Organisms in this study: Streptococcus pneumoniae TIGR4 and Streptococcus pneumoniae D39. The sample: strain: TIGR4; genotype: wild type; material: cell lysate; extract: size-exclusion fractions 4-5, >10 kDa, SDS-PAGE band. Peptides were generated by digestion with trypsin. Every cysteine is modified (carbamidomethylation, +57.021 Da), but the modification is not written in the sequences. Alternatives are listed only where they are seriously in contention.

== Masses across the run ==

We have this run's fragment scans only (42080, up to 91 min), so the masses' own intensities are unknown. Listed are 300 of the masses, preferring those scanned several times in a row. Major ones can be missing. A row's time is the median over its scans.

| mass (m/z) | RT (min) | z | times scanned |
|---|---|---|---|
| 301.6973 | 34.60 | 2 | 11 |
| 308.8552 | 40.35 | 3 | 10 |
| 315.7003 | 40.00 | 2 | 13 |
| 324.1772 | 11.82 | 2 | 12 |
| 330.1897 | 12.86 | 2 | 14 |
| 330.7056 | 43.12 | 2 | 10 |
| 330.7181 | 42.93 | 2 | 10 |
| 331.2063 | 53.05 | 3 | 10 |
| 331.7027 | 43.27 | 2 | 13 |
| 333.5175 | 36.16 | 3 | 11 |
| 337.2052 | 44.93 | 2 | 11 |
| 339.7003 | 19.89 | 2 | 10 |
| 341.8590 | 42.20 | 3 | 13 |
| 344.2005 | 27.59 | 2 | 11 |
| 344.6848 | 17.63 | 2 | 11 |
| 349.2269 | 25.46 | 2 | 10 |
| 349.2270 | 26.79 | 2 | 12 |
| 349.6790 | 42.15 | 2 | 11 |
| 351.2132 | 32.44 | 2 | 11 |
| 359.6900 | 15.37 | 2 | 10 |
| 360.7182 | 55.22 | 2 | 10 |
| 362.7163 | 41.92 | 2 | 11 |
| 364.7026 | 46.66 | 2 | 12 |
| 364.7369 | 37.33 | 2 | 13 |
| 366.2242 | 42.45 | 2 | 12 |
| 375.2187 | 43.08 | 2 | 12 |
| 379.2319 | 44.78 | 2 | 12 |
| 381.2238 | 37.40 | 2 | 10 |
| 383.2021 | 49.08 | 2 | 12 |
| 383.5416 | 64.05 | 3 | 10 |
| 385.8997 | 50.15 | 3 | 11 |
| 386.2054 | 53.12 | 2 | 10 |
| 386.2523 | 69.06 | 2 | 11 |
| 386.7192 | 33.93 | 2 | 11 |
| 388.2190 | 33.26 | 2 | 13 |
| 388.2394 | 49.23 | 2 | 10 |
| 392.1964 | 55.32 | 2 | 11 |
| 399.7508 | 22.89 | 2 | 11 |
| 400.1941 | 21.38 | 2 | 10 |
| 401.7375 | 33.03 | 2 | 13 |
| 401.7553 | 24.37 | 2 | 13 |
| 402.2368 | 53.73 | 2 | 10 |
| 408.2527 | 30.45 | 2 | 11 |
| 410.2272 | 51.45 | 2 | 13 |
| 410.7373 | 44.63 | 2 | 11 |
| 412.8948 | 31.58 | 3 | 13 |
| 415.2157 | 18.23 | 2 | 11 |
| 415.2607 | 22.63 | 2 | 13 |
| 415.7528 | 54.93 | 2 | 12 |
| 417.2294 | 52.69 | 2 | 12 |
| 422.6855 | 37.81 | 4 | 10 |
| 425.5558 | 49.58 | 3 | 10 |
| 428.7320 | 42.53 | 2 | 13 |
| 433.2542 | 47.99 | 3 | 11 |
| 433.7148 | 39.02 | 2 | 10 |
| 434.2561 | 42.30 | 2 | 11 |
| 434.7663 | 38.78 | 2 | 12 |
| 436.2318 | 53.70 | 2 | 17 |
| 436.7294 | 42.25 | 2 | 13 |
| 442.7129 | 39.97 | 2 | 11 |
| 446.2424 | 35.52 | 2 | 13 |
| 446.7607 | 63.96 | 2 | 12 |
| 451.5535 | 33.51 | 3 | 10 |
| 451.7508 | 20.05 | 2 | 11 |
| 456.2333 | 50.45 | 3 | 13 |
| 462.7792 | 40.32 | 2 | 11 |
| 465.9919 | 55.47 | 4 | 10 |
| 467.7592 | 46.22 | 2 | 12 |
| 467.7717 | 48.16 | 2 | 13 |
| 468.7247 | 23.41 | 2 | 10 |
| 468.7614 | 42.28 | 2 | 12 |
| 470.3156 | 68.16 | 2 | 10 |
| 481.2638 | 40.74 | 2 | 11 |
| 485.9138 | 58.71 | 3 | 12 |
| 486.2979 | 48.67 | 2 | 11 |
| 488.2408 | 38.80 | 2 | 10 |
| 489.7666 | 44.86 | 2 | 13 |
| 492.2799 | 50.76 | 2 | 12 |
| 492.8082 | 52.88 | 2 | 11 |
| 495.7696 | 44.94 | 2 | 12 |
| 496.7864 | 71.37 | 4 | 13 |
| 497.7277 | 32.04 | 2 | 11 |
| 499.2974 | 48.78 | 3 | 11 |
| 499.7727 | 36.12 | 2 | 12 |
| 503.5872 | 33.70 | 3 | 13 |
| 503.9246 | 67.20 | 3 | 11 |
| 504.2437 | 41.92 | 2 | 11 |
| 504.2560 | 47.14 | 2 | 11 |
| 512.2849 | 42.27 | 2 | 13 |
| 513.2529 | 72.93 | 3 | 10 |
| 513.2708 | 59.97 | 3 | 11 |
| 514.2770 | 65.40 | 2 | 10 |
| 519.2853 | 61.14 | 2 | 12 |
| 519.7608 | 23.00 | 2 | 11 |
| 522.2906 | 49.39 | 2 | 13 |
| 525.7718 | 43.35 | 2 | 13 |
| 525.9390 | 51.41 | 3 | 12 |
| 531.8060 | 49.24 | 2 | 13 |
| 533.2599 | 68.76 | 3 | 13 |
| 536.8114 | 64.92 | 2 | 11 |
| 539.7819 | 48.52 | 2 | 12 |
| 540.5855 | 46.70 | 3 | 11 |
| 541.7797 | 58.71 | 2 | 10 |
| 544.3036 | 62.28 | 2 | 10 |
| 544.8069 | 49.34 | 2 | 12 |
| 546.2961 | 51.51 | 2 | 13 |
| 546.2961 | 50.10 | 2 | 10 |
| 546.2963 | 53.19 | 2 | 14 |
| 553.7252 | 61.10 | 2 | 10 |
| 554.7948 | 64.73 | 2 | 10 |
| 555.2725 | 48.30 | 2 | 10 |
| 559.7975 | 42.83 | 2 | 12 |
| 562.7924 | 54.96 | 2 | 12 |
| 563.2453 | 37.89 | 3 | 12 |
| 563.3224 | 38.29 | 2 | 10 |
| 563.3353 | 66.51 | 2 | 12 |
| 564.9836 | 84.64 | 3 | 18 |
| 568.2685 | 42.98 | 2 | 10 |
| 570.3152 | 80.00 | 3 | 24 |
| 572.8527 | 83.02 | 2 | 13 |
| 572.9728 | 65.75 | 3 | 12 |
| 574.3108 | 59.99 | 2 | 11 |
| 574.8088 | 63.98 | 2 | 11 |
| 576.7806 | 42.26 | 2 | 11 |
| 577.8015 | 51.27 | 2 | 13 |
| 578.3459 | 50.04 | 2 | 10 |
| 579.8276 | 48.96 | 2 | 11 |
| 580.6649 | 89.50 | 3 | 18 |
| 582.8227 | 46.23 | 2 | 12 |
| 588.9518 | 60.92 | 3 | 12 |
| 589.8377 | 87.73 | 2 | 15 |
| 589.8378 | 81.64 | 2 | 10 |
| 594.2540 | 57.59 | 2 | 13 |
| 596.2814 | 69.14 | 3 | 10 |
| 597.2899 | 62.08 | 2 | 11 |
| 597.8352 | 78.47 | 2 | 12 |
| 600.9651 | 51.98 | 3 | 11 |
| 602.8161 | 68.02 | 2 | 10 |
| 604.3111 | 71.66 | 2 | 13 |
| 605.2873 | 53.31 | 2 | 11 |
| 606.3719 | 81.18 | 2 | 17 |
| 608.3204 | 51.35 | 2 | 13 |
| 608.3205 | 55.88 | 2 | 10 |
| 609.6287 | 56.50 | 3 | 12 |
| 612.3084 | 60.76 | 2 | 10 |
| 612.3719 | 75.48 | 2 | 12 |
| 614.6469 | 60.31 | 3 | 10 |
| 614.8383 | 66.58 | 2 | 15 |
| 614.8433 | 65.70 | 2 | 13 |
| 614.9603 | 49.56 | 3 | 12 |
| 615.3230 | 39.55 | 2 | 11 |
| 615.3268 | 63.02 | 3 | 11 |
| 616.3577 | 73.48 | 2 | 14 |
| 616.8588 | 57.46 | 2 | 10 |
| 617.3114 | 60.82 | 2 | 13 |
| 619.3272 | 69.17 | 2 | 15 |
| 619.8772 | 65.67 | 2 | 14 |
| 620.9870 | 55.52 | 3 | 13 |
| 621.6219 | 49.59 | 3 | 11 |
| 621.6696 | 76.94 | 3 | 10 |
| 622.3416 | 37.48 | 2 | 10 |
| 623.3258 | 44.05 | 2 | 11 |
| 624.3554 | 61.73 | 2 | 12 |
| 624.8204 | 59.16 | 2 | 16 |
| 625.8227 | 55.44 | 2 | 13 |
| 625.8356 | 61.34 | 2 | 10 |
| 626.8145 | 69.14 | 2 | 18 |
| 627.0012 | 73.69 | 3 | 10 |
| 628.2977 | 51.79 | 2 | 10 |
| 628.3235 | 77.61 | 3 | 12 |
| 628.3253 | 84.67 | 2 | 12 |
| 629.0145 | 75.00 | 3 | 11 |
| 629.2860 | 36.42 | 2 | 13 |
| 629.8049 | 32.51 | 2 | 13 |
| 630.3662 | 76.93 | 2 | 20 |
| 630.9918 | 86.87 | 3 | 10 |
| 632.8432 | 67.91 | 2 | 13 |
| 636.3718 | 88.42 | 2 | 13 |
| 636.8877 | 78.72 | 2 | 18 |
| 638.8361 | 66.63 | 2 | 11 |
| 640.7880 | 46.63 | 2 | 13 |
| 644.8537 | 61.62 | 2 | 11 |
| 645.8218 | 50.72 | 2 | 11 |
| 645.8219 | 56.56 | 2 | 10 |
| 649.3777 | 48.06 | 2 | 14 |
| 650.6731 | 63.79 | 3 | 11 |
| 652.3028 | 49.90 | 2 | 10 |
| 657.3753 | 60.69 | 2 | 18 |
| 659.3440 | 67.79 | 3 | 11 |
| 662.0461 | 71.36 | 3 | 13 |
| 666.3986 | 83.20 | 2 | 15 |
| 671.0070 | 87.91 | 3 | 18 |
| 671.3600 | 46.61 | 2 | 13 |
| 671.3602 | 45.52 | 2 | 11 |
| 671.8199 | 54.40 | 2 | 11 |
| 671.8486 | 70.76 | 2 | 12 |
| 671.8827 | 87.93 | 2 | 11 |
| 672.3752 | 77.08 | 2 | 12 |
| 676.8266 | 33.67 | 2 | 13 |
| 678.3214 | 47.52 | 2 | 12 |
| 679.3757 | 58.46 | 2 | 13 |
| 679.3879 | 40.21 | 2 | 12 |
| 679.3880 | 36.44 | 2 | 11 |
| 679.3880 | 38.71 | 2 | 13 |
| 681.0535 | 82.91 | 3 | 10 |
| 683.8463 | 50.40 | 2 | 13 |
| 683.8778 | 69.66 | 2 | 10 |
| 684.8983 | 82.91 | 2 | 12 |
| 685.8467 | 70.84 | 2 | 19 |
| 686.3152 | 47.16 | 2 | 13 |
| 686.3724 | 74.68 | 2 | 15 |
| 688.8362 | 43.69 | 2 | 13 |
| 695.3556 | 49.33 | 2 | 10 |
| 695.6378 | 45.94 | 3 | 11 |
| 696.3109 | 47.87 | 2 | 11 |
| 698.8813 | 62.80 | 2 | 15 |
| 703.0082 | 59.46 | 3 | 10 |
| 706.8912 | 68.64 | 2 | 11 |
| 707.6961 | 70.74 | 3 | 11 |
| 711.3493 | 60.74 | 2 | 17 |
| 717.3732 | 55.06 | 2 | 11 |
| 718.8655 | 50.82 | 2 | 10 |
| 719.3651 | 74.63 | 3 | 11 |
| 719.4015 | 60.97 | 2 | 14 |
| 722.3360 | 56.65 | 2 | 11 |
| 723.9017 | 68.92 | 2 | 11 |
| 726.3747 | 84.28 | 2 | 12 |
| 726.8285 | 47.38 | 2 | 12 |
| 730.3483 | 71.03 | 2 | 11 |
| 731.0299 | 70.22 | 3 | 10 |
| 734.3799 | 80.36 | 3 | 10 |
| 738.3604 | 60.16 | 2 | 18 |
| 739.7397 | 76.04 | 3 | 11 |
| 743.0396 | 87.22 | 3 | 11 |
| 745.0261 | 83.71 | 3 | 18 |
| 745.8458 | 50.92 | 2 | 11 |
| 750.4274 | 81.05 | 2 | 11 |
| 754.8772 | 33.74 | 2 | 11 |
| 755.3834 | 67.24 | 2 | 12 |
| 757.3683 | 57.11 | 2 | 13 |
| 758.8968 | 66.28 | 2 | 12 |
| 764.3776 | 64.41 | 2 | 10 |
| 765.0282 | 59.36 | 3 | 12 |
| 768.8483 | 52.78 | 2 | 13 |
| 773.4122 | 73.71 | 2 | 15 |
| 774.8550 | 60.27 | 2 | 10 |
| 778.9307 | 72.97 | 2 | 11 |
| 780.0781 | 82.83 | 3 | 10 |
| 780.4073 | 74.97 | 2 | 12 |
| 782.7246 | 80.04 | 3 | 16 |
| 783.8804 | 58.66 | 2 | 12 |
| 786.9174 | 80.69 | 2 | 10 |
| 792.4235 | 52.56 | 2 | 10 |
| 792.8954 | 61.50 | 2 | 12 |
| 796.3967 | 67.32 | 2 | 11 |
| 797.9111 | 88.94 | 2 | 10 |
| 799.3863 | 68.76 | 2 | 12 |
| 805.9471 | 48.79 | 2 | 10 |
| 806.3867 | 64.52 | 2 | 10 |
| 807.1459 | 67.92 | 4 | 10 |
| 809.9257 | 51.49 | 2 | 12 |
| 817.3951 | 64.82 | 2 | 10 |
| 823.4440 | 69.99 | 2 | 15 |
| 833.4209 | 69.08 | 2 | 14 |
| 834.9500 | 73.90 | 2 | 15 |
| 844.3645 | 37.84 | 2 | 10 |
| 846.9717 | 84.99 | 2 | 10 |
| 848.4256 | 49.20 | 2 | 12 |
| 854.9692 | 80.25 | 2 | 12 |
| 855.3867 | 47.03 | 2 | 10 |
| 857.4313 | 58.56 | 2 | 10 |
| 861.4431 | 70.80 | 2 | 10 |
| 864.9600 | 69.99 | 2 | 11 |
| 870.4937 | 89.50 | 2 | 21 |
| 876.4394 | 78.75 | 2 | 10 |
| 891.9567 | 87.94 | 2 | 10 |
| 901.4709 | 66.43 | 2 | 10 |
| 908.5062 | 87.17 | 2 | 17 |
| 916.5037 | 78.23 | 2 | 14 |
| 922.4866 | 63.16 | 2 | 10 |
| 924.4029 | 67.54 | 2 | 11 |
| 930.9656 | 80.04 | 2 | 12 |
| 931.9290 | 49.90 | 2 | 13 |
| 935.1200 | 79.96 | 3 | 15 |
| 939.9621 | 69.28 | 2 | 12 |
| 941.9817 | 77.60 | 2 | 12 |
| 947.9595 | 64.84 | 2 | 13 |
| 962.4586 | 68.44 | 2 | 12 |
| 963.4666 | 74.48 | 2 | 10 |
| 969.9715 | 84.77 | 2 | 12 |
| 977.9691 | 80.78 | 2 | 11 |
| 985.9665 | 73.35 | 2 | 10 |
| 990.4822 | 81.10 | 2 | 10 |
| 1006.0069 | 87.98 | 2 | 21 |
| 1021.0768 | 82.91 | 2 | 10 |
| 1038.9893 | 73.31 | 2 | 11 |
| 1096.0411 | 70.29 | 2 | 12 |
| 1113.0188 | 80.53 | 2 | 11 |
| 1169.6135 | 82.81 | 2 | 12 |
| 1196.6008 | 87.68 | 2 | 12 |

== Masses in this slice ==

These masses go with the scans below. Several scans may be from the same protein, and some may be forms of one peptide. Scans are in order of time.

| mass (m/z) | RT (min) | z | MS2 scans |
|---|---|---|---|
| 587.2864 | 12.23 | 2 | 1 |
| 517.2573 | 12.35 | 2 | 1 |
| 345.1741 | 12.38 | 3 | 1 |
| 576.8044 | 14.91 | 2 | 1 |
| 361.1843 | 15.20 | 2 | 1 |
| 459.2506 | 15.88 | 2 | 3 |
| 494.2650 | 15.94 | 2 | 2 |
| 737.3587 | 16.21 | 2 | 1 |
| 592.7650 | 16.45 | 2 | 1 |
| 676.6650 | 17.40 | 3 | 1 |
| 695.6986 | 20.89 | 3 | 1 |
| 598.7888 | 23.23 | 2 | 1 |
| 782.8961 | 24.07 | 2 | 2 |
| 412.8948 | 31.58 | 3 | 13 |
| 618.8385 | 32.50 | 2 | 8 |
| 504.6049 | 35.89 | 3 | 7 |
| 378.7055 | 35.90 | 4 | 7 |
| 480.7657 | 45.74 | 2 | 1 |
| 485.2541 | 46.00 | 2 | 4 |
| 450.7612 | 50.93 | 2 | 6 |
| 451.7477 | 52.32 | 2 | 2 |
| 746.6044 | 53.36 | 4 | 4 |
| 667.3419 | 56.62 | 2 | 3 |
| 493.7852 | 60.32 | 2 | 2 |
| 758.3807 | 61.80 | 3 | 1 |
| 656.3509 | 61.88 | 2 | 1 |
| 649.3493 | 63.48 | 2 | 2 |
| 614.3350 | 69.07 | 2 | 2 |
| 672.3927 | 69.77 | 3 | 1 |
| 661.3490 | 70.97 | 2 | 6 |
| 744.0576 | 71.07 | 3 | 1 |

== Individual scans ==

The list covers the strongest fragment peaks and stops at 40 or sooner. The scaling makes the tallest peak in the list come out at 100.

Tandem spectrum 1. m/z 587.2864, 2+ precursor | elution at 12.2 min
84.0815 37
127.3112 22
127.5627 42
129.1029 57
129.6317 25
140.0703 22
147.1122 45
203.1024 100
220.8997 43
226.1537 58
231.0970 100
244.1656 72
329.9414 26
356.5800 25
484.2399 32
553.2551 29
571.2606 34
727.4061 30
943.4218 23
Possible identities:
1) TEESPKEEPK [90%]
Labelled peaks: 147.1122 y_1, 244.1656 y_2, 727.4061 y_6, 231.0970 b_2, 129.1029 y_1-H2O, 226.1537 y_2-H2O, 484.2399 y_4-H2O, 203.1024 a_2, 84.0815 imm(K-NH3)

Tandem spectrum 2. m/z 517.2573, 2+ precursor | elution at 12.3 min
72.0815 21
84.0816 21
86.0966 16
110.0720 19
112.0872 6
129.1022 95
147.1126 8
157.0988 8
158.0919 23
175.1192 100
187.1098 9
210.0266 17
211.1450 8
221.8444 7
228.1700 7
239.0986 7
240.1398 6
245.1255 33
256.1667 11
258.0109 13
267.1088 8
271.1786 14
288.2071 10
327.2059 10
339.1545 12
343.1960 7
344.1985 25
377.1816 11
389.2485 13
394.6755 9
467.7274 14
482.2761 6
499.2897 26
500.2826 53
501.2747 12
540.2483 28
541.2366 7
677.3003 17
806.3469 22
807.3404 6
Possible identities:
1) VKEHYSDR [99%]
Labelled peaks: 175.1192 y_1, 377.1816 y_3, 540.2483 y_4, 677.3003 y_5, 339.1545 y_5++, 806.3469 y_6, 467.7274 y_7++, 228.1700 b_2, 158.0919 y_1-NH3, 394.6755 y_6-H2O++, 211.1450 b_2-NH3, 72.0815 imm(V), 84.0816 imm(K-NH3), 110.0720 imm(H), 112.0872 imm(R-NH3)

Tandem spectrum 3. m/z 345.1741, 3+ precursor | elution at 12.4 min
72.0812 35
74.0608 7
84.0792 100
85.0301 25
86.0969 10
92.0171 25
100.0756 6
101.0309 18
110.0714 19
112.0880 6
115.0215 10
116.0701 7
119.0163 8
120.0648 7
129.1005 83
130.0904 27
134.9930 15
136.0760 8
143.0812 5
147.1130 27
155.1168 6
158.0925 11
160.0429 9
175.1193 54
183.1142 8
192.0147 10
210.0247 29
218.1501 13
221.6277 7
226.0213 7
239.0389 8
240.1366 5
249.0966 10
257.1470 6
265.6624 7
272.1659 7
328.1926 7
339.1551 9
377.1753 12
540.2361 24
Same neutral mass as scan 2, in a different charge state and at about the same time. Shared peaks include that scan's y_1, y_3, y_4 and y_5++.
Possible identities:
1) VKEHYSDR [98%]
Labelled peaks: 175.1193 y_1, 377.1753 y_3, 540.2361 y_4, 339.1551 y_5++, 158.0925 y_1-NH3, 72.0812 imm(V), 110.0714 imm(H), 112.0880 imm(R-NH3), 136.0760 imm(Y)

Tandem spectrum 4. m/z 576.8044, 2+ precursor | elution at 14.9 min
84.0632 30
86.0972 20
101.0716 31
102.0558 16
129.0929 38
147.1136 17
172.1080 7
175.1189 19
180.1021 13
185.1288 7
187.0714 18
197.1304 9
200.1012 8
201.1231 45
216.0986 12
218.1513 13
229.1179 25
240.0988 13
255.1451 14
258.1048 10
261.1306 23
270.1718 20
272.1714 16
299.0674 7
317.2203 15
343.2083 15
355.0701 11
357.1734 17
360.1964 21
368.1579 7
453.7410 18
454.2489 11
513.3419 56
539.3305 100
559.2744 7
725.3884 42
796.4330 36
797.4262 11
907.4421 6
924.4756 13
Possible identities:
1) VEQAGEPVAPR [99%]
Labelled peaks: 175.1189 y_1, 272.1714 y_2, 343.2083 y_3, 539.3305 y_5, 270.1718 y_5++, 725.3884 y_7, 796.4330 y_8, 924.4756 y_9, 229.1179 b_2, 357.1734 b_3, 255.1451 y_2-NH3, 453.7410 y_9-H2O++, 201.1231 a_2, 172.1080 internal-QA-CO, 187.0714 internal-GE, 200.1012 internal-QA, 101.0716 imm(Q), 102.0558 imm(E)

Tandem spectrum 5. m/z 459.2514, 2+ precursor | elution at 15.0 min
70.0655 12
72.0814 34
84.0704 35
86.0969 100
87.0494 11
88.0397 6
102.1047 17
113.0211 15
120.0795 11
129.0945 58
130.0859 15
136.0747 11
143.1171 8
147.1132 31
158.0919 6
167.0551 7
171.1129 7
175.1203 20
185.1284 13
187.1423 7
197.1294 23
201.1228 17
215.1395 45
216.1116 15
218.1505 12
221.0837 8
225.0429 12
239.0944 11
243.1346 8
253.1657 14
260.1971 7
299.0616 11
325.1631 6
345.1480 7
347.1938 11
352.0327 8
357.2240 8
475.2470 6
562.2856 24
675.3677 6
Possible identities:
1) EIISQEAK [99%]
Labelled peaks: 147.1132 y_1, 218.1505 y_2, 347.1938 y_3, 562.2856 y_5, 675.3677 y_6, 243.1346 b_2, 130.0859 y_1-NH3, 201.1228 y_2-NH3, 215.1395 a_2, 86.0969 imm(L/I)

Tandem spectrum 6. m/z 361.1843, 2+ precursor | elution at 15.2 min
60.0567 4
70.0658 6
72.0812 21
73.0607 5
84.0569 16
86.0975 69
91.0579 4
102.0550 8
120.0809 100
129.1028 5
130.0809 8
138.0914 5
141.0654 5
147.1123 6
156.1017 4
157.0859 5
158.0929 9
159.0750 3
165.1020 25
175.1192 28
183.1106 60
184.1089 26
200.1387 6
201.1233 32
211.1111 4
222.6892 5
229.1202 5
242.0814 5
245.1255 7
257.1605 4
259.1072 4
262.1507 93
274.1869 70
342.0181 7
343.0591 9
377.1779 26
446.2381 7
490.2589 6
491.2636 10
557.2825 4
Possible identities:
1) FGASPSR [30%]
Labelled peaks: 175.1192 y_1, 262.1507 y_2, 446.2381 y_4, 158.0929 y_1-NH3, 245.1255 y_2-NH3, 70.0658 imm(P), 120.0809 imm(F)

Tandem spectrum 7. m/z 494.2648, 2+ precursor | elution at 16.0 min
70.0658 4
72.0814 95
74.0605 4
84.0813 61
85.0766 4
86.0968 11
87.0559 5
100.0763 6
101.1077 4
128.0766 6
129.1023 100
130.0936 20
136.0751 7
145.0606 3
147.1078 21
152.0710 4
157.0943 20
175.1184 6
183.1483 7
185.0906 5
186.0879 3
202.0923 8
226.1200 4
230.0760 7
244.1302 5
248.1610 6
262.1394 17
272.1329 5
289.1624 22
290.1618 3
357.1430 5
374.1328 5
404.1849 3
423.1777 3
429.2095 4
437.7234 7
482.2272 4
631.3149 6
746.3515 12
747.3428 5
Possible identities:
1) LKDNLDNR [90%]
Labelled peaks: 175.1184 y_1, 289.1624 y_2, 404.1849 y_3, 631.3149 y_5, 746.3515 y_6, 437.7234 y_7++, 272.1329 y_2-NH3, 429.2095 y_7-NH3++, 84.0813 imm(K-NH3), 86.0968 imm(L/I), 87.0559 imm(N), 101.1077 imm(K)

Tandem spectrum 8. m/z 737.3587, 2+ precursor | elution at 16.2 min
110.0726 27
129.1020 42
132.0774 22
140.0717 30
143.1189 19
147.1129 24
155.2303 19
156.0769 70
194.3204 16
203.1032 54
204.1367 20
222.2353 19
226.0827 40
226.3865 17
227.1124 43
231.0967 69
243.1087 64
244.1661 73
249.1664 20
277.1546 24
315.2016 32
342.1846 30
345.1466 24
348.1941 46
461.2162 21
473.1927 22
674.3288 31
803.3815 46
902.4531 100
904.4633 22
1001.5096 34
Possible identities:
1) TENQVVETEEAPK [99%]
Labelled peaks: 147.1129 y_1, 244.1661 y_2, 315.2016 y_3, 674.3288 y_6, 803.3815 y_7, 902.4531 y_8, 1001.5096 y_9, 231.0967 b_2, 345.1466 b_3, 473.1927 b_4, 129.1020 y_1-H2O, 203.1032 a_2, 243.1087 internal-NQ

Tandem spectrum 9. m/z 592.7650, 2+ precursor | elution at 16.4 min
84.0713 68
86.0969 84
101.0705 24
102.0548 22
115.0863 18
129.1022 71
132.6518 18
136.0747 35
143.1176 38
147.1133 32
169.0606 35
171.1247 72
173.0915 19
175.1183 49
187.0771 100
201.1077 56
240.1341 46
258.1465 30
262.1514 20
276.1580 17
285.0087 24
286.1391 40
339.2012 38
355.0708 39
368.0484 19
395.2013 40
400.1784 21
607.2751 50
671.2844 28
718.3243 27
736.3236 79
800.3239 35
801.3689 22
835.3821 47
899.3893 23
Possible identities:
1) EGVVEM(ox)EGYR [99%]
Labelled peaks: 175.1183 y_1, 395.2013 y_3, 671.2844 y_5, 800.3239 y_6, 899.3893 y_7, 286.1391 b_3, 736.3236 y_6-CH4SO, 169.0606 b_2-H2O, 102.0548 a_1, 258.1465 a_3, 136.0747 imm(Y)

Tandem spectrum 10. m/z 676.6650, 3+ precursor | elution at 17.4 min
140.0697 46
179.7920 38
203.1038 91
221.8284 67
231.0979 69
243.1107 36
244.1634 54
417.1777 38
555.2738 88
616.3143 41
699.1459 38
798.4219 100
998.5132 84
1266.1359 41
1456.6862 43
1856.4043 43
Possible identities:
1) TENQVVETEEAPKEEAPK [60%]
Labelled peaks: 244.1634 y_2, 798.4219 y_7, 998.5132 y_9, 231.0979 b_2, 555.2738 y_5-H2O, 203.1038 a_2, 243.1107 internal-NQ

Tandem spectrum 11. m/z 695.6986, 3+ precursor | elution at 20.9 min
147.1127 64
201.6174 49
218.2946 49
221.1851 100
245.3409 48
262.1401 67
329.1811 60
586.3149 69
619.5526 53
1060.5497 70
Possible identities:
1) GIGTKEPVDKSELNNQIDK [60%]
Labelled peaks: 147.1127 y_1, 262.1401 y_2, 329.1811 b_4, 586.3149 b_6

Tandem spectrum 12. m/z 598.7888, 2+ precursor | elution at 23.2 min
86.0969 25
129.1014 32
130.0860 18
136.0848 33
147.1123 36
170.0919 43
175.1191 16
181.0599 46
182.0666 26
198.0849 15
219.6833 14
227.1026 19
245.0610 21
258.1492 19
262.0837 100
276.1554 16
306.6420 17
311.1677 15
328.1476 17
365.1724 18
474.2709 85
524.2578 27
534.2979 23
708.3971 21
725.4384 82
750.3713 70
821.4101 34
Possible identities: unassigned

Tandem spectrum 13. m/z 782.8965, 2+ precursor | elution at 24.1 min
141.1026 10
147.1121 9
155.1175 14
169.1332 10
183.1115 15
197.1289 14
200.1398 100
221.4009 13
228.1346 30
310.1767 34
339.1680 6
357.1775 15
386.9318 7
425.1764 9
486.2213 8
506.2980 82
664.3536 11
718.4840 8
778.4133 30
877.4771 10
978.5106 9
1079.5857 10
Possible identities:
1) NIEETTVNGTPVYK [99%]
Labelled peaks: 147.1121 y_1, 310.1767 y_2, 506.2980 y_4, 778.4133 y_7, 877.4771 y_8, 1079.5857 y_10, 228.1346 b_2, 357.1775 b_3, 486.2213 b_4, 339.1680 b_3-H2O, 200.1398 a_2, 169.1332 internal-PV-CO, 197.1289 internal-PV

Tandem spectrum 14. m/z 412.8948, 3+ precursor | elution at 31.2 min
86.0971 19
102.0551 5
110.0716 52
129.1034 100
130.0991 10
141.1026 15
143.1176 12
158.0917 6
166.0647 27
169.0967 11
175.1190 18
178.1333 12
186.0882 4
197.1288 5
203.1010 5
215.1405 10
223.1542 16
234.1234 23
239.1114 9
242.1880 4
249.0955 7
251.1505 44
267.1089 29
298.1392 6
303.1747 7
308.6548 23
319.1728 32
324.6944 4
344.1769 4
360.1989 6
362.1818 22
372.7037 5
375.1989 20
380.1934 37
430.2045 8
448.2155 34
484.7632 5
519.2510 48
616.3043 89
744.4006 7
Possible identities:
1) LHELKPAEGSR [99%]
Labelled peaks: 175.1190 y_1, 319.1728 y_3, 448.2155 y_4, 519.2510 y_5, 616.3043 y_6, 308.6548 y_6++, 744.4006 y_7, 372.7037 y_7++, 375.1989 y_10+++, 251.1505 b_2, 380.1934 b_3, 158.0917 y_1-NH3, 430.2045 y_4-H2O, 484.7632 y_9-H2O++, 362.1818 b_3-H2O, 223.1542 a_2, 141.1026 internal-PA-CO, 169.0967 internal-PA, 242.1880 internal-LK, 267.1089 internal-HE, 298.1392 internal-PAE, 86.0971 imm(L/I), 102.0551 imm(E), 110.0716 imm(H)

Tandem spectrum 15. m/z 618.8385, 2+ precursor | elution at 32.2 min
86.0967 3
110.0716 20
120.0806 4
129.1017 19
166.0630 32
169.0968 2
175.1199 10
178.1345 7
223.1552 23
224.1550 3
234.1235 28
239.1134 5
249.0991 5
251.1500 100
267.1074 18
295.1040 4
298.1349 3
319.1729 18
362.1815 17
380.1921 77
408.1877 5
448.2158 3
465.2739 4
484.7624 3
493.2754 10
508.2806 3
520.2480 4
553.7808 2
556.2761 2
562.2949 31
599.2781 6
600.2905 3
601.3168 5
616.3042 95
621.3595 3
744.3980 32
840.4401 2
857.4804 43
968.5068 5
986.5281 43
Same neutral mass as scan 14, in a different charge state. Recurring here: scan 14's b_2, b_3, y_1, y_3, y_4, y_6 and y_7.
Possible identities:
1) LHELKPAEGSR [99%]
Labelled peaks: 175.1199 y_1, 319.1729 y_3, 448.2158 y_4, 616.3042 y_6, 744.3980 y_7, 857.4804 y_8, 986.5281 y_9, 562.2949 y_10++, 251.1500 b_2, 380.1921 b_3, 493.2754 b_4, 599.2781 y_6-NH3, 968.5068 y_9-H2O, 484.7624 y_9-H2O++, 553.7808 y_10-NH3++, 362.1815 b_3-H2O, 223.1552 a_2, 169.0968 internal-PA, 239.1134 internal-HE-CO, 249.0991 internal-HE-H2O, 267.1074 internal-HE, 86.0967 imm(L/I), 110.0716 imm(H)

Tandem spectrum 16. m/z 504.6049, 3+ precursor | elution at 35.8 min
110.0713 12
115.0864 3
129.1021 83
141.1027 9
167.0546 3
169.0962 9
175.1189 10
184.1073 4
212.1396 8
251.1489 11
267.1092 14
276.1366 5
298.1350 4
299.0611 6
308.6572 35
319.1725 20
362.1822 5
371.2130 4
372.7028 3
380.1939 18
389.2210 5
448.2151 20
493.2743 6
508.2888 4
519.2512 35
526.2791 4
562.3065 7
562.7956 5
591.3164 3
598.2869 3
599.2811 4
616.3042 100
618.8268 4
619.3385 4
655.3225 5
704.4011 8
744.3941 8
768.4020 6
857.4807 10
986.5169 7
Relative to scan 14, the neutral mass is about 275.13 Da heavier. Shared peaks include that scan's y_1, y_3, y_4, y_5, y_6, y_6++, y_7 and y_7++. Shifted by that mass: scan 14's b_2 to 526.2791 (b_4 here), b_3 to 655.3225 (b_5 here).
Possible identities:
1) M(ox)KLHELKPAEGSR [99%]
Labelled peaks: 175.1189 y_1, 319.1725 y_3, 448.2151 y_4, 519.2512 y_5, 616.3042 y_6, 308.6572 y_6++, 744.3941 y_7, 372.7028 y_7++, 857.4807 y_8, 986.5169 y_9, 276.1366 b_2, 389.2210 b_3, 526.2791 b_4, 655.3225 b_5, 768.4020 b_6, 598.2869 y_6-H2O, 599.2811 y_6-NH3, 212.1396 b_2-CH4SO, 371.2130 b_3-H2O, 141.1027 internal-PA-CO, 169.0962 internal-PA, 251.1489 internal-LH, 267.1092 internal-HE, 362.1822 internal-LHE-H2O, 380.1939 internal-LHE, 493.2743 internal-LHEL, 508.2888 internal-KLHE, 110.0713 imm(H)

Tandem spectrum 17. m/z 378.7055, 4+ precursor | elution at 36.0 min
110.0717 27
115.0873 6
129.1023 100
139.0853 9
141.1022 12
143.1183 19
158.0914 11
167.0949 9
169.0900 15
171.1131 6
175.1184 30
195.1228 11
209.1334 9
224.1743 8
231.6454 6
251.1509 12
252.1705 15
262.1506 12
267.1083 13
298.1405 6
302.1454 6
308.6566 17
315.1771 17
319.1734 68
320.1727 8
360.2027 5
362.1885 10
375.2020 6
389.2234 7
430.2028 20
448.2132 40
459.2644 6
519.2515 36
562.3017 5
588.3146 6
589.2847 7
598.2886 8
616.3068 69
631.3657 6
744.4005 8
The same neutral mass as scan 16, at another charge and at about the same time. Recurring here: that scan's b_3, y_1, y_3, y_4, y_5, y_6, y_6++ and y_7.
Possible identities:
1) M(ox)KLHELKPAEGSR [99%]
Labelled peaks: 175.1184 y_1, 262.1506 y_2, 319.1734 y_3, 448.2132 y_4, 519.2515 y_5, 616.3068 y_6, 308.6566 y_6++, 744.4005 y_7, 562.3017 y_10++, 375.2020 y_10+++, 389.2234 b_3, 158.0914 y_1-NH3, 302.1454 y_3-NH3, 430.2028 y_4-H2O, 598.2886 y_6-H2O, 588.3146 b_10-H2O++, 251.1509 internal-LH, 267.1083 internal-HE, 298.1405 internal-PAE, 110.0717 imm(H)

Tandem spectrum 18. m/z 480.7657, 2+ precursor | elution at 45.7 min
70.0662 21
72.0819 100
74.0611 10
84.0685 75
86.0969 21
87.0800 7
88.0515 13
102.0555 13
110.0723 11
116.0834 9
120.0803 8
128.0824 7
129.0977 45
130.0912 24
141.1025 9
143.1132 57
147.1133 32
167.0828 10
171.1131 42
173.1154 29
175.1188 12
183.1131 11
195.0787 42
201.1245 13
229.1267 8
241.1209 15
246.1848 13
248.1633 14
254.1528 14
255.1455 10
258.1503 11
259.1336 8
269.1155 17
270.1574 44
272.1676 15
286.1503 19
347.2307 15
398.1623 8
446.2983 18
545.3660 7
Possible identities: unassigned

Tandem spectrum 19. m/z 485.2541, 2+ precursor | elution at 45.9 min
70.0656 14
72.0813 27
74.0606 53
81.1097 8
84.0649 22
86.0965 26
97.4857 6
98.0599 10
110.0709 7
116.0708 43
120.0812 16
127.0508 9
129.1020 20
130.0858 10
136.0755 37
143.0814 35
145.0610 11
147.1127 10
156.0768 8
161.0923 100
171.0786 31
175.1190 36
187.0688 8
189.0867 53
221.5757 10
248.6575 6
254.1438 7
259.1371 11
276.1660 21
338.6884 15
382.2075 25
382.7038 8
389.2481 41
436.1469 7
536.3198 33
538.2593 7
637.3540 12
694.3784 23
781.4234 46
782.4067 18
Possible identities:
1) TSSGTFLTR [99%]
Labelled peaks: 175.1190 y_1, 276.1660 y_2, 389.2481 y_3, 536.3198 y_4, 694.3784 y_6, 781.4234 y_7, 189.0867 b_2, 259.1371 y_2-NH3, 338.6884 y_6-H2O++, 382.2075 y_7-H2O++, 382.7038 y_7-NH3++, 171.0786 b_2-H2O, 74.0606 a_1, 161.0923 a_2, 127.0508 internal-SG-H2O, 145.0610 internal-SG, 86.0965 imm(L/I), 120.0812 imm(F)

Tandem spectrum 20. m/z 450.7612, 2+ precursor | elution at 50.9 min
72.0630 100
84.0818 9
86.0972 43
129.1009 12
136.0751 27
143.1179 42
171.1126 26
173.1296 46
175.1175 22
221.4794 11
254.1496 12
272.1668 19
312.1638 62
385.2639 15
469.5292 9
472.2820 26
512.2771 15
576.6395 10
Possible identities: unknown

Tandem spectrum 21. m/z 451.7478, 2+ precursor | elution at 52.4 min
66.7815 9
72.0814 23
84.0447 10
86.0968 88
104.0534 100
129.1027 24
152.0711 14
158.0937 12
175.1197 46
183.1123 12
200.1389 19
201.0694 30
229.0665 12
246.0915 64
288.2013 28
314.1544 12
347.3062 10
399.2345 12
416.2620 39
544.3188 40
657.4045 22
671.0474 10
Possible identities:
1) MNIQQLR [99%]
Labelled peaks: 175.1197 y_1, 288.2013 y_2, 416.2620 y_3, 544.3188 y_4, 657.4045 y_5, 246.0915 b_2, 158.0937 y_1-NH3, 399.2345 y_3-NH3, 229.0665 b_2-NH3, 84.0447 imm(Q-NH3), 86.0968 imm(L/I), 104.0534 imm(M)

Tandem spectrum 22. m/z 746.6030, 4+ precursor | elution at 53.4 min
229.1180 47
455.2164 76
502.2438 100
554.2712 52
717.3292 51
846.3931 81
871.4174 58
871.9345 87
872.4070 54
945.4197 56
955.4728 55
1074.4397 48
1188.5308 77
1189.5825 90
Possible identities:
1) VEEGKEDSAEPAPVEEVGGEVESKPEEK [60%]
Labelled peaks: 502.2438 y_4, 871.4174 y_16++, 955.4728 y_18++, 229.1180 b_2, 945.4197 b_9, 1074.4397 b_10

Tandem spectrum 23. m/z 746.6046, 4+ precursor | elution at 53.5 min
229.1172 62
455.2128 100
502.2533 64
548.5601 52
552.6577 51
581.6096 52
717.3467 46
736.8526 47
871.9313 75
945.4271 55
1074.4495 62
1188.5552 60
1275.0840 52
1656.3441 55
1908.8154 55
Possible identities:
1) VEEGKEDSAEPAPVEEVGGEVESKPEEK [60%]
Labelled peaks: 502.2533 y_4, 1188.5552 y_11, 229.1172 b_2, 945.4271 b_9, 1074.4495 b_10, 455.2128 internal-PVEE

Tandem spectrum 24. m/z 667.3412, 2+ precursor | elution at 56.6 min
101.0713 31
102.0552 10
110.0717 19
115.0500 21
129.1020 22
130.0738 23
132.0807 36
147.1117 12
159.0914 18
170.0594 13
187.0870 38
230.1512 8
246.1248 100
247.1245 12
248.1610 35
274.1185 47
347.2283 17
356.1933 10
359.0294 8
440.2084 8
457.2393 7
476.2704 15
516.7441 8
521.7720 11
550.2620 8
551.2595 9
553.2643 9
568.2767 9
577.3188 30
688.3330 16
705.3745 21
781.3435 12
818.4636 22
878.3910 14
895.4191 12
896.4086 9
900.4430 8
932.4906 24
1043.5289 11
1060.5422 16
Possible identities:
1) SWQNLQTEVTK [99%]
Labelled peaks: 147.1117 y_1, 248.1610 y_2, 347.2283 y_3, 476.2704 y_4, 577.3188 y_5, 705.3745 y_6, 818.4636 y_7, 932.4906 y_8, 1060.5422 y_9, 274.1185 b_2, 129.1020 y_1-H2O, 230.1512 y_2-H2O, 1043.5289 y_9-NH3, 521.7720 y_9-H2O++, 246.1248 a_2, 356.1933 internal-QNL, 457.2393 internal-NLQT, 101.0713 imm(Q), 102.0552 imm(E), 159.0914 imm(W)

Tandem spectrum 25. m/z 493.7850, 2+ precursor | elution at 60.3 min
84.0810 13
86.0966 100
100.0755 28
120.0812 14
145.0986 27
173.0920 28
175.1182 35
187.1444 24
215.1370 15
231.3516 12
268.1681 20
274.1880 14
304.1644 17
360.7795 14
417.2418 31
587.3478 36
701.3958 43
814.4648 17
Possible identities:
1) ATLNGILER [99%]
Labelled peaks: 175.1182 y_1, 304.1644 y_2, 417.2418 y_3, 587.3478 y_5, 701.3958 y_6, 814.4648 y_7, 173.0920 b_2, 268.1681 b_3-H2O, 145.0986 a_2, 187.1444 internal-TL-CO, 215.1370 internal-TL, 86.0966 imm(L/I)

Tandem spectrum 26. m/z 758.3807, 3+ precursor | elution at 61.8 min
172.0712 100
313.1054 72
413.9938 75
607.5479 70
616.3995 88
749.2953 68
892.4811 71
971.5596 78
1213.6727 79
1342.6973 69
Possible identities:
1) GNGEETETLENQNIQLDLKK [60%]
Labelled peaks: 616.3995 y_5, 1213.6727 y_10, 172.0712 b_2

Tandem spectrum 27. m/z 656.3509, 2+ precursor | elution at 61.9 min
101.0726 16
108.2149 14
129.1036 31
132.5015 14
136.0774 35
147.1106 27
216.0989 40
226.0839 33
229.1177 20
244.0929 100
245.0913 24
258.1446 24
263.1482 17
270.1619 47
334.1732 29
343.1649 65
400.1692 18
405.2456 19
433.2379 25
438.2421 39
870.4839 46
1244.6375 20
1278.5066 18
Possible identities:
1) NEVVYGLVYQK [99%]
Labelled peaks: 147.1106 y_1, 438.2421 y_3, 870.4839 y_7, 244.0929 b_2, 343.1649 b_3, 129.1036 y_1-H2O, 258.1446 y_2-NH3, 226.0839 b_2-H2O, 216.0989 a_2, 101.0726 imm(Q), 136.0774 imm(Y)

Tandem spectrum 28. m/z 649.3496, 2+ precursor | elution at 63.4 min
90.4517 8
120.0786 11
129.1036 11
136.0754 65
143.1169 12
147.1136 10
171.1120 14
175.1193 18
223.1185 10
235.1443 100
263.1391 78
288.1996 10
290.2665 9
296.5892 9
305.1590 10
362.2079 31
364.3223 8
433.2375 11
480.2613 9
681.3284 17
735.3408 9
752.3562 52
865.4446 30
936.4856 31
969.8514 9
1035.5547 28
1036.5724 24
Possible identities:
1) YVVAIANSGTFR [99%]
Labelled peaks: 175.1193 y_1, 480.2613 y_4, 681.3284 y_6, 752.3562 y_7, 865.4446 y_8, 936.4856 y_9, 1035.5547 y_10, 263.1391 b_2, 362.2079 b_3, 433.2375 b_4, 305.1590 y_2-NH3, 735.3408 y_7-NH3, 235.1443 a_2, 143.1169 internal-VA-CO, 171.1120 internal-VA, 120.0786 imm(F), 136.0754 imm(Y)

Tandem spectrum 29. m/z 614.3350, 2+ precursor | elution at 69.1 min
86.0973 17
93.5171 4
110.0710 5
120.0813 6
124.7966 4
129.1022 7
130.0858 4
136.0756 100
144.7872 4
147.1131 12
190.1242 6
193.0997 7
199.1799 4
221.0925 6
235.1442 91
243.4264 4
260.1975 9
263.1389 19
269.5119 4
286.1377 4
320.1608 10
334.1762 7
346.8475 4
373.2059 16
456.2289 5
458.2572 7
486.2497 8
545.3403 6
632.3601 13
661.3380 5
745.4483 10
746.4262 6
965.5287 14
Possible identities:
1) YVGYLSGDILK [99%]
Labelled peaks: 147.1131 y_1, 260.1975 y_2, 632.3601 y_6, 745.4483 y_7, 965.5287 y_9, 263.1389 b_2, 320.1608 b_3, 129.1022 y_1-H2O, 130.0858 y_1-NH3, 235.1442 a_2, 221.0925 internal-GY, 286.1377 internal-GDI, 334.1762 internal-GYL, 86.0973 imm(L/I), 136.0756 imm(Y)

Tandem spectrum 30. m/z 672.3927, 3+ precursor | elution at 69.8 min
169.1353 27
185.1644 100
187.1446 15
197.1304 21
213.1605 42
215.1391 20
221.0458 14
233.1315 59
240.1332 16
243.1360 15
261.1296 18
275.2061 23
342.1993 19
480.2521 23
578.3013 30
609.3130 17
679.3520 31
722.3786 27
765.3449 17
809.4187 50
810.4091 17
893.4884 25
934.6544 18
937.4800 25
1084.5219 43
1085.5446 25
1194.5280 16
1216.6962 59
Possible identities:
1) LVELSEKPILTLTSTDKK [90%]
Labelled peaks: 275.2061 y_2, 578.3013 y_5, 679.3520 y_6, 893.4884 y_8, 1216.6962 y_11, 213.1605 b_2, 342.1993 b_3, 185.1644 a_2

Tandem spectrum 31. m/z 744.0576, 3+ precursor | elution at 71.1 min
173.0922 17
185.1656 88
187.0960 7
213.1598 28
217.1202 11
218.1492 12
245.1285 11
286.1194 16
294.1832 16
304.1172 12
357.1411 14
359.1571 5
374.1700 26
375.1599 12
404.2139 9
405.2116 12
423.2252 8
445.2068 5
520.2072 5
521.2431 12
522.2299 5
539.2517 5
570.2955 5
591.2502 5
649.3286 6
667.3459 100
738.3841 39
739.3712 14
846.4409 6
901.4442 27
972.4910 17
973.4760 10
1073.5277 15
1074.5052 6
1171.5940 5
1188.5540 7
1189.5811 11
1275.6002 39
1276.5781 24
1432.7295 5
Possible identities:
1) TAIDALNVDKTELNNTIADAK [90%]
Labelled peaks: 218.1492 y_2, 404.2139 y_4, 1432.7295 y_13, 173.0922 b_2, 1171.5940 y_11-H2O, 738.3841 precursor-NH3+++
Likely interfering peptide: IVSDTAYAPFEFK/2 at m/z 744.37, with 213.1598 b_2, 294.1832 y_2, 423.2252 y_3, 570.2955 y_4, 667.3459 y_5, 901.4442 y_7, 1073.5277 y_9, 1188.5540 y_10

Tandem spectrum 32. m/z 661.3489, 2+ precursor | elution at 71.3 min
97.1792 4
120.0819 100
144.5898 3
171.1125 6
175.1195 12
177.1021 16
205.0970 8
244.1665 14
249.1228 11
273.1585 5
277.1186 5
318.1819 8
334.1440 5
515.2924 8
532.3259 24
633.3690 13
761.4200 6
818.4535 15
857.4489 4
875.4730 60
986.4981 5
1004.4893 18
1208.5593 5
Possible identities:
1) LGFEGGQTPLFR [99%]
Labelled peaks: 175.1195 y_1, 532.3259 y_4, 633.3690 y_5, 761.4200 y_6, 818.4535 y_7, 875.4730 y_8, 171.1125 b_2, 318.1819 b_3, 515.2924 y_4-NH3, 986.4981 y_9-H2O, 177.1021 internal-GF-CO, 205.0970 internal-GF, 249.1228 internal-FE-CO, 277.1186 internal-FE, 120.0819 imm(F)

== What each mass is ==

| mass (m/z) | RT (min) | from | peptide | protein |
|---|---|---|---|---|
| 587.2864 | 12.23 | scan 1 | TEESPKEEPK | zmpB |
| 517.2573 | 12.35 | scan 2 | VKEHYSDR | zmpB |
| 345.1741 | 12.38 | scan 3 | VKEHYSDR | zmpB |
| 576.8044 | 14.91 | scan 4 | VEQAGEPVAPR | zmpB |
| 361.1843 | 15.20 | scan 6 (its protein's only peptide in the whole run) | FGASPSR (only a guess) | Penicillin-binding protein OB-like domain-containing protein (A0A6G2DXK7), if the peptide is right (rests on one peptide) |
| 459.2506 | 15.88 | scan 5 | EIISQEAK | zmpB |
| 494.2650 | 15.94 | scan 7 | LKDNLDNR | Transcriptional regulator, LysR family protein (A0A0H2ZM26) |
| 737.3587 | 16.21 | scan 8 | TENQVVETEEAPK | zmpB |
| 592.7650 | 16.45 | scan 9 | EGVVEM(ox)EGYR | zmpB |
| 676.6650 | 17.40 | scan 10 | TENQVVETEEAPKEEAPK (uncertain) | zmpB, if the peptide is right |
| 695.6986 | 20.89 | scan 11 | GIGTKEPVDKSELNNQIDK (uncertain) | zmpB, if the peptide is right |
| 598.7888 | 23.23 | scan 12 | unassigned | - |
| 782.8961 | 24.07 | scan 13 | NIEETTVNGTPVYK | zmpB |
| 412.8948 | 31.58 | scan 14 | LHELKPAEGSR | rplO |
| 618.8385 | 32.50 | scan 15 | LHELKPAEGSR | rplO |
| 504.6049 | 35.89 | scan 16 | M(ox)KLHELKPAEGSR | rplO |
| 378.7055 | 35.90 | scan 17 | M(ox)KLHELKPAEGSR | rplO |
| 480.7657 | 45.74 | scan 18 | unassigned | - |
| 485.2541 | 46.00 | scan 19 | TSSGTFLTR | Transcriptional regulator, LysR family protein (A0A0H2ZM26) |
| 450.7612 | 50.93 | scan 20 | unassigned | - |
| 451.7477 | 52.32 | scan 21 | MNIQQLR | Transcriptional regulator, LysR family protein (A0A0H2ZM26) |
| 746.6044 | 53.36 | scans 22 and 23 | VEEGKEDSAEPAPVEEVGGEVESKPEEK (uncertain) | zmpB, if the peptide is right |
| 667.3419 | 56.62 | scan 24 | SWQNLQTEVTK | zmpB |
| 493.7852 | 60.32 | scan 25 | ATLNGILER | Transcriptional regulator, LysR family protein (A0A0H2ZM26) |
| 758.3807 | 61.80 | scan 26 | GNGEETETLENQNIQLDLKK (uncertain) | zmpB, if the peptide is right |
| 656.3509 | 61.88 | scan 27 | NEVVYGLVYQK | zmpB |
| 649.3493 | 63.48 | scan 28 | YVVAIANSGTFR | Transcriptional regulator, LysR family protein (A0A0H2ZM26) |
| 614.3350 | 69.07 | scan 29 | YVGYLSGDILK | zmpB |
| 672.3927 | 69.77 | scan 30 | LVELSEKPILTLTSTDKK | zmpB |
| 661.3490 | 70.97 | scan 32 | LGFEGGQTPLFR | rplO |
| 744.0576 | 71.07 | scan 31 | TAIDALNVDKTELNNTIADAK | zmpB |

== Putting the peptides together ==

- Scans 1, 2, 3, 4, 5, 8, 9, 13, 24, 27, 29, 30 and 31: 12 peptides of Zinc metalloprotease ZmpB (zmpB, Q9L7Q2). These scans cover residues 42-49, 60-70, 135-155, 192-204, 210-219, 278-288, 474-494, 497-515, 544-561 and 706-719 of its 1906 residues. Scans 10, 11, 22, 23 and 26 may belong here too.
- Scans 7, 19, 21, 25 and 28: 5 peptides of Transcriptional regulator, LysR family protein (SPD_0818, A0A0H2ZM26). These scans cover residues 1-19, 51-59, 231-239 and 263-270 of its 302 residues.
- Scans 14, 15, 16, 17 and 32: 3 peptides of Large ribosomal subunit protein uL15 (rplO, Q04ML7). These scans cover residues 1-13 and 48-59 of its 146 residues.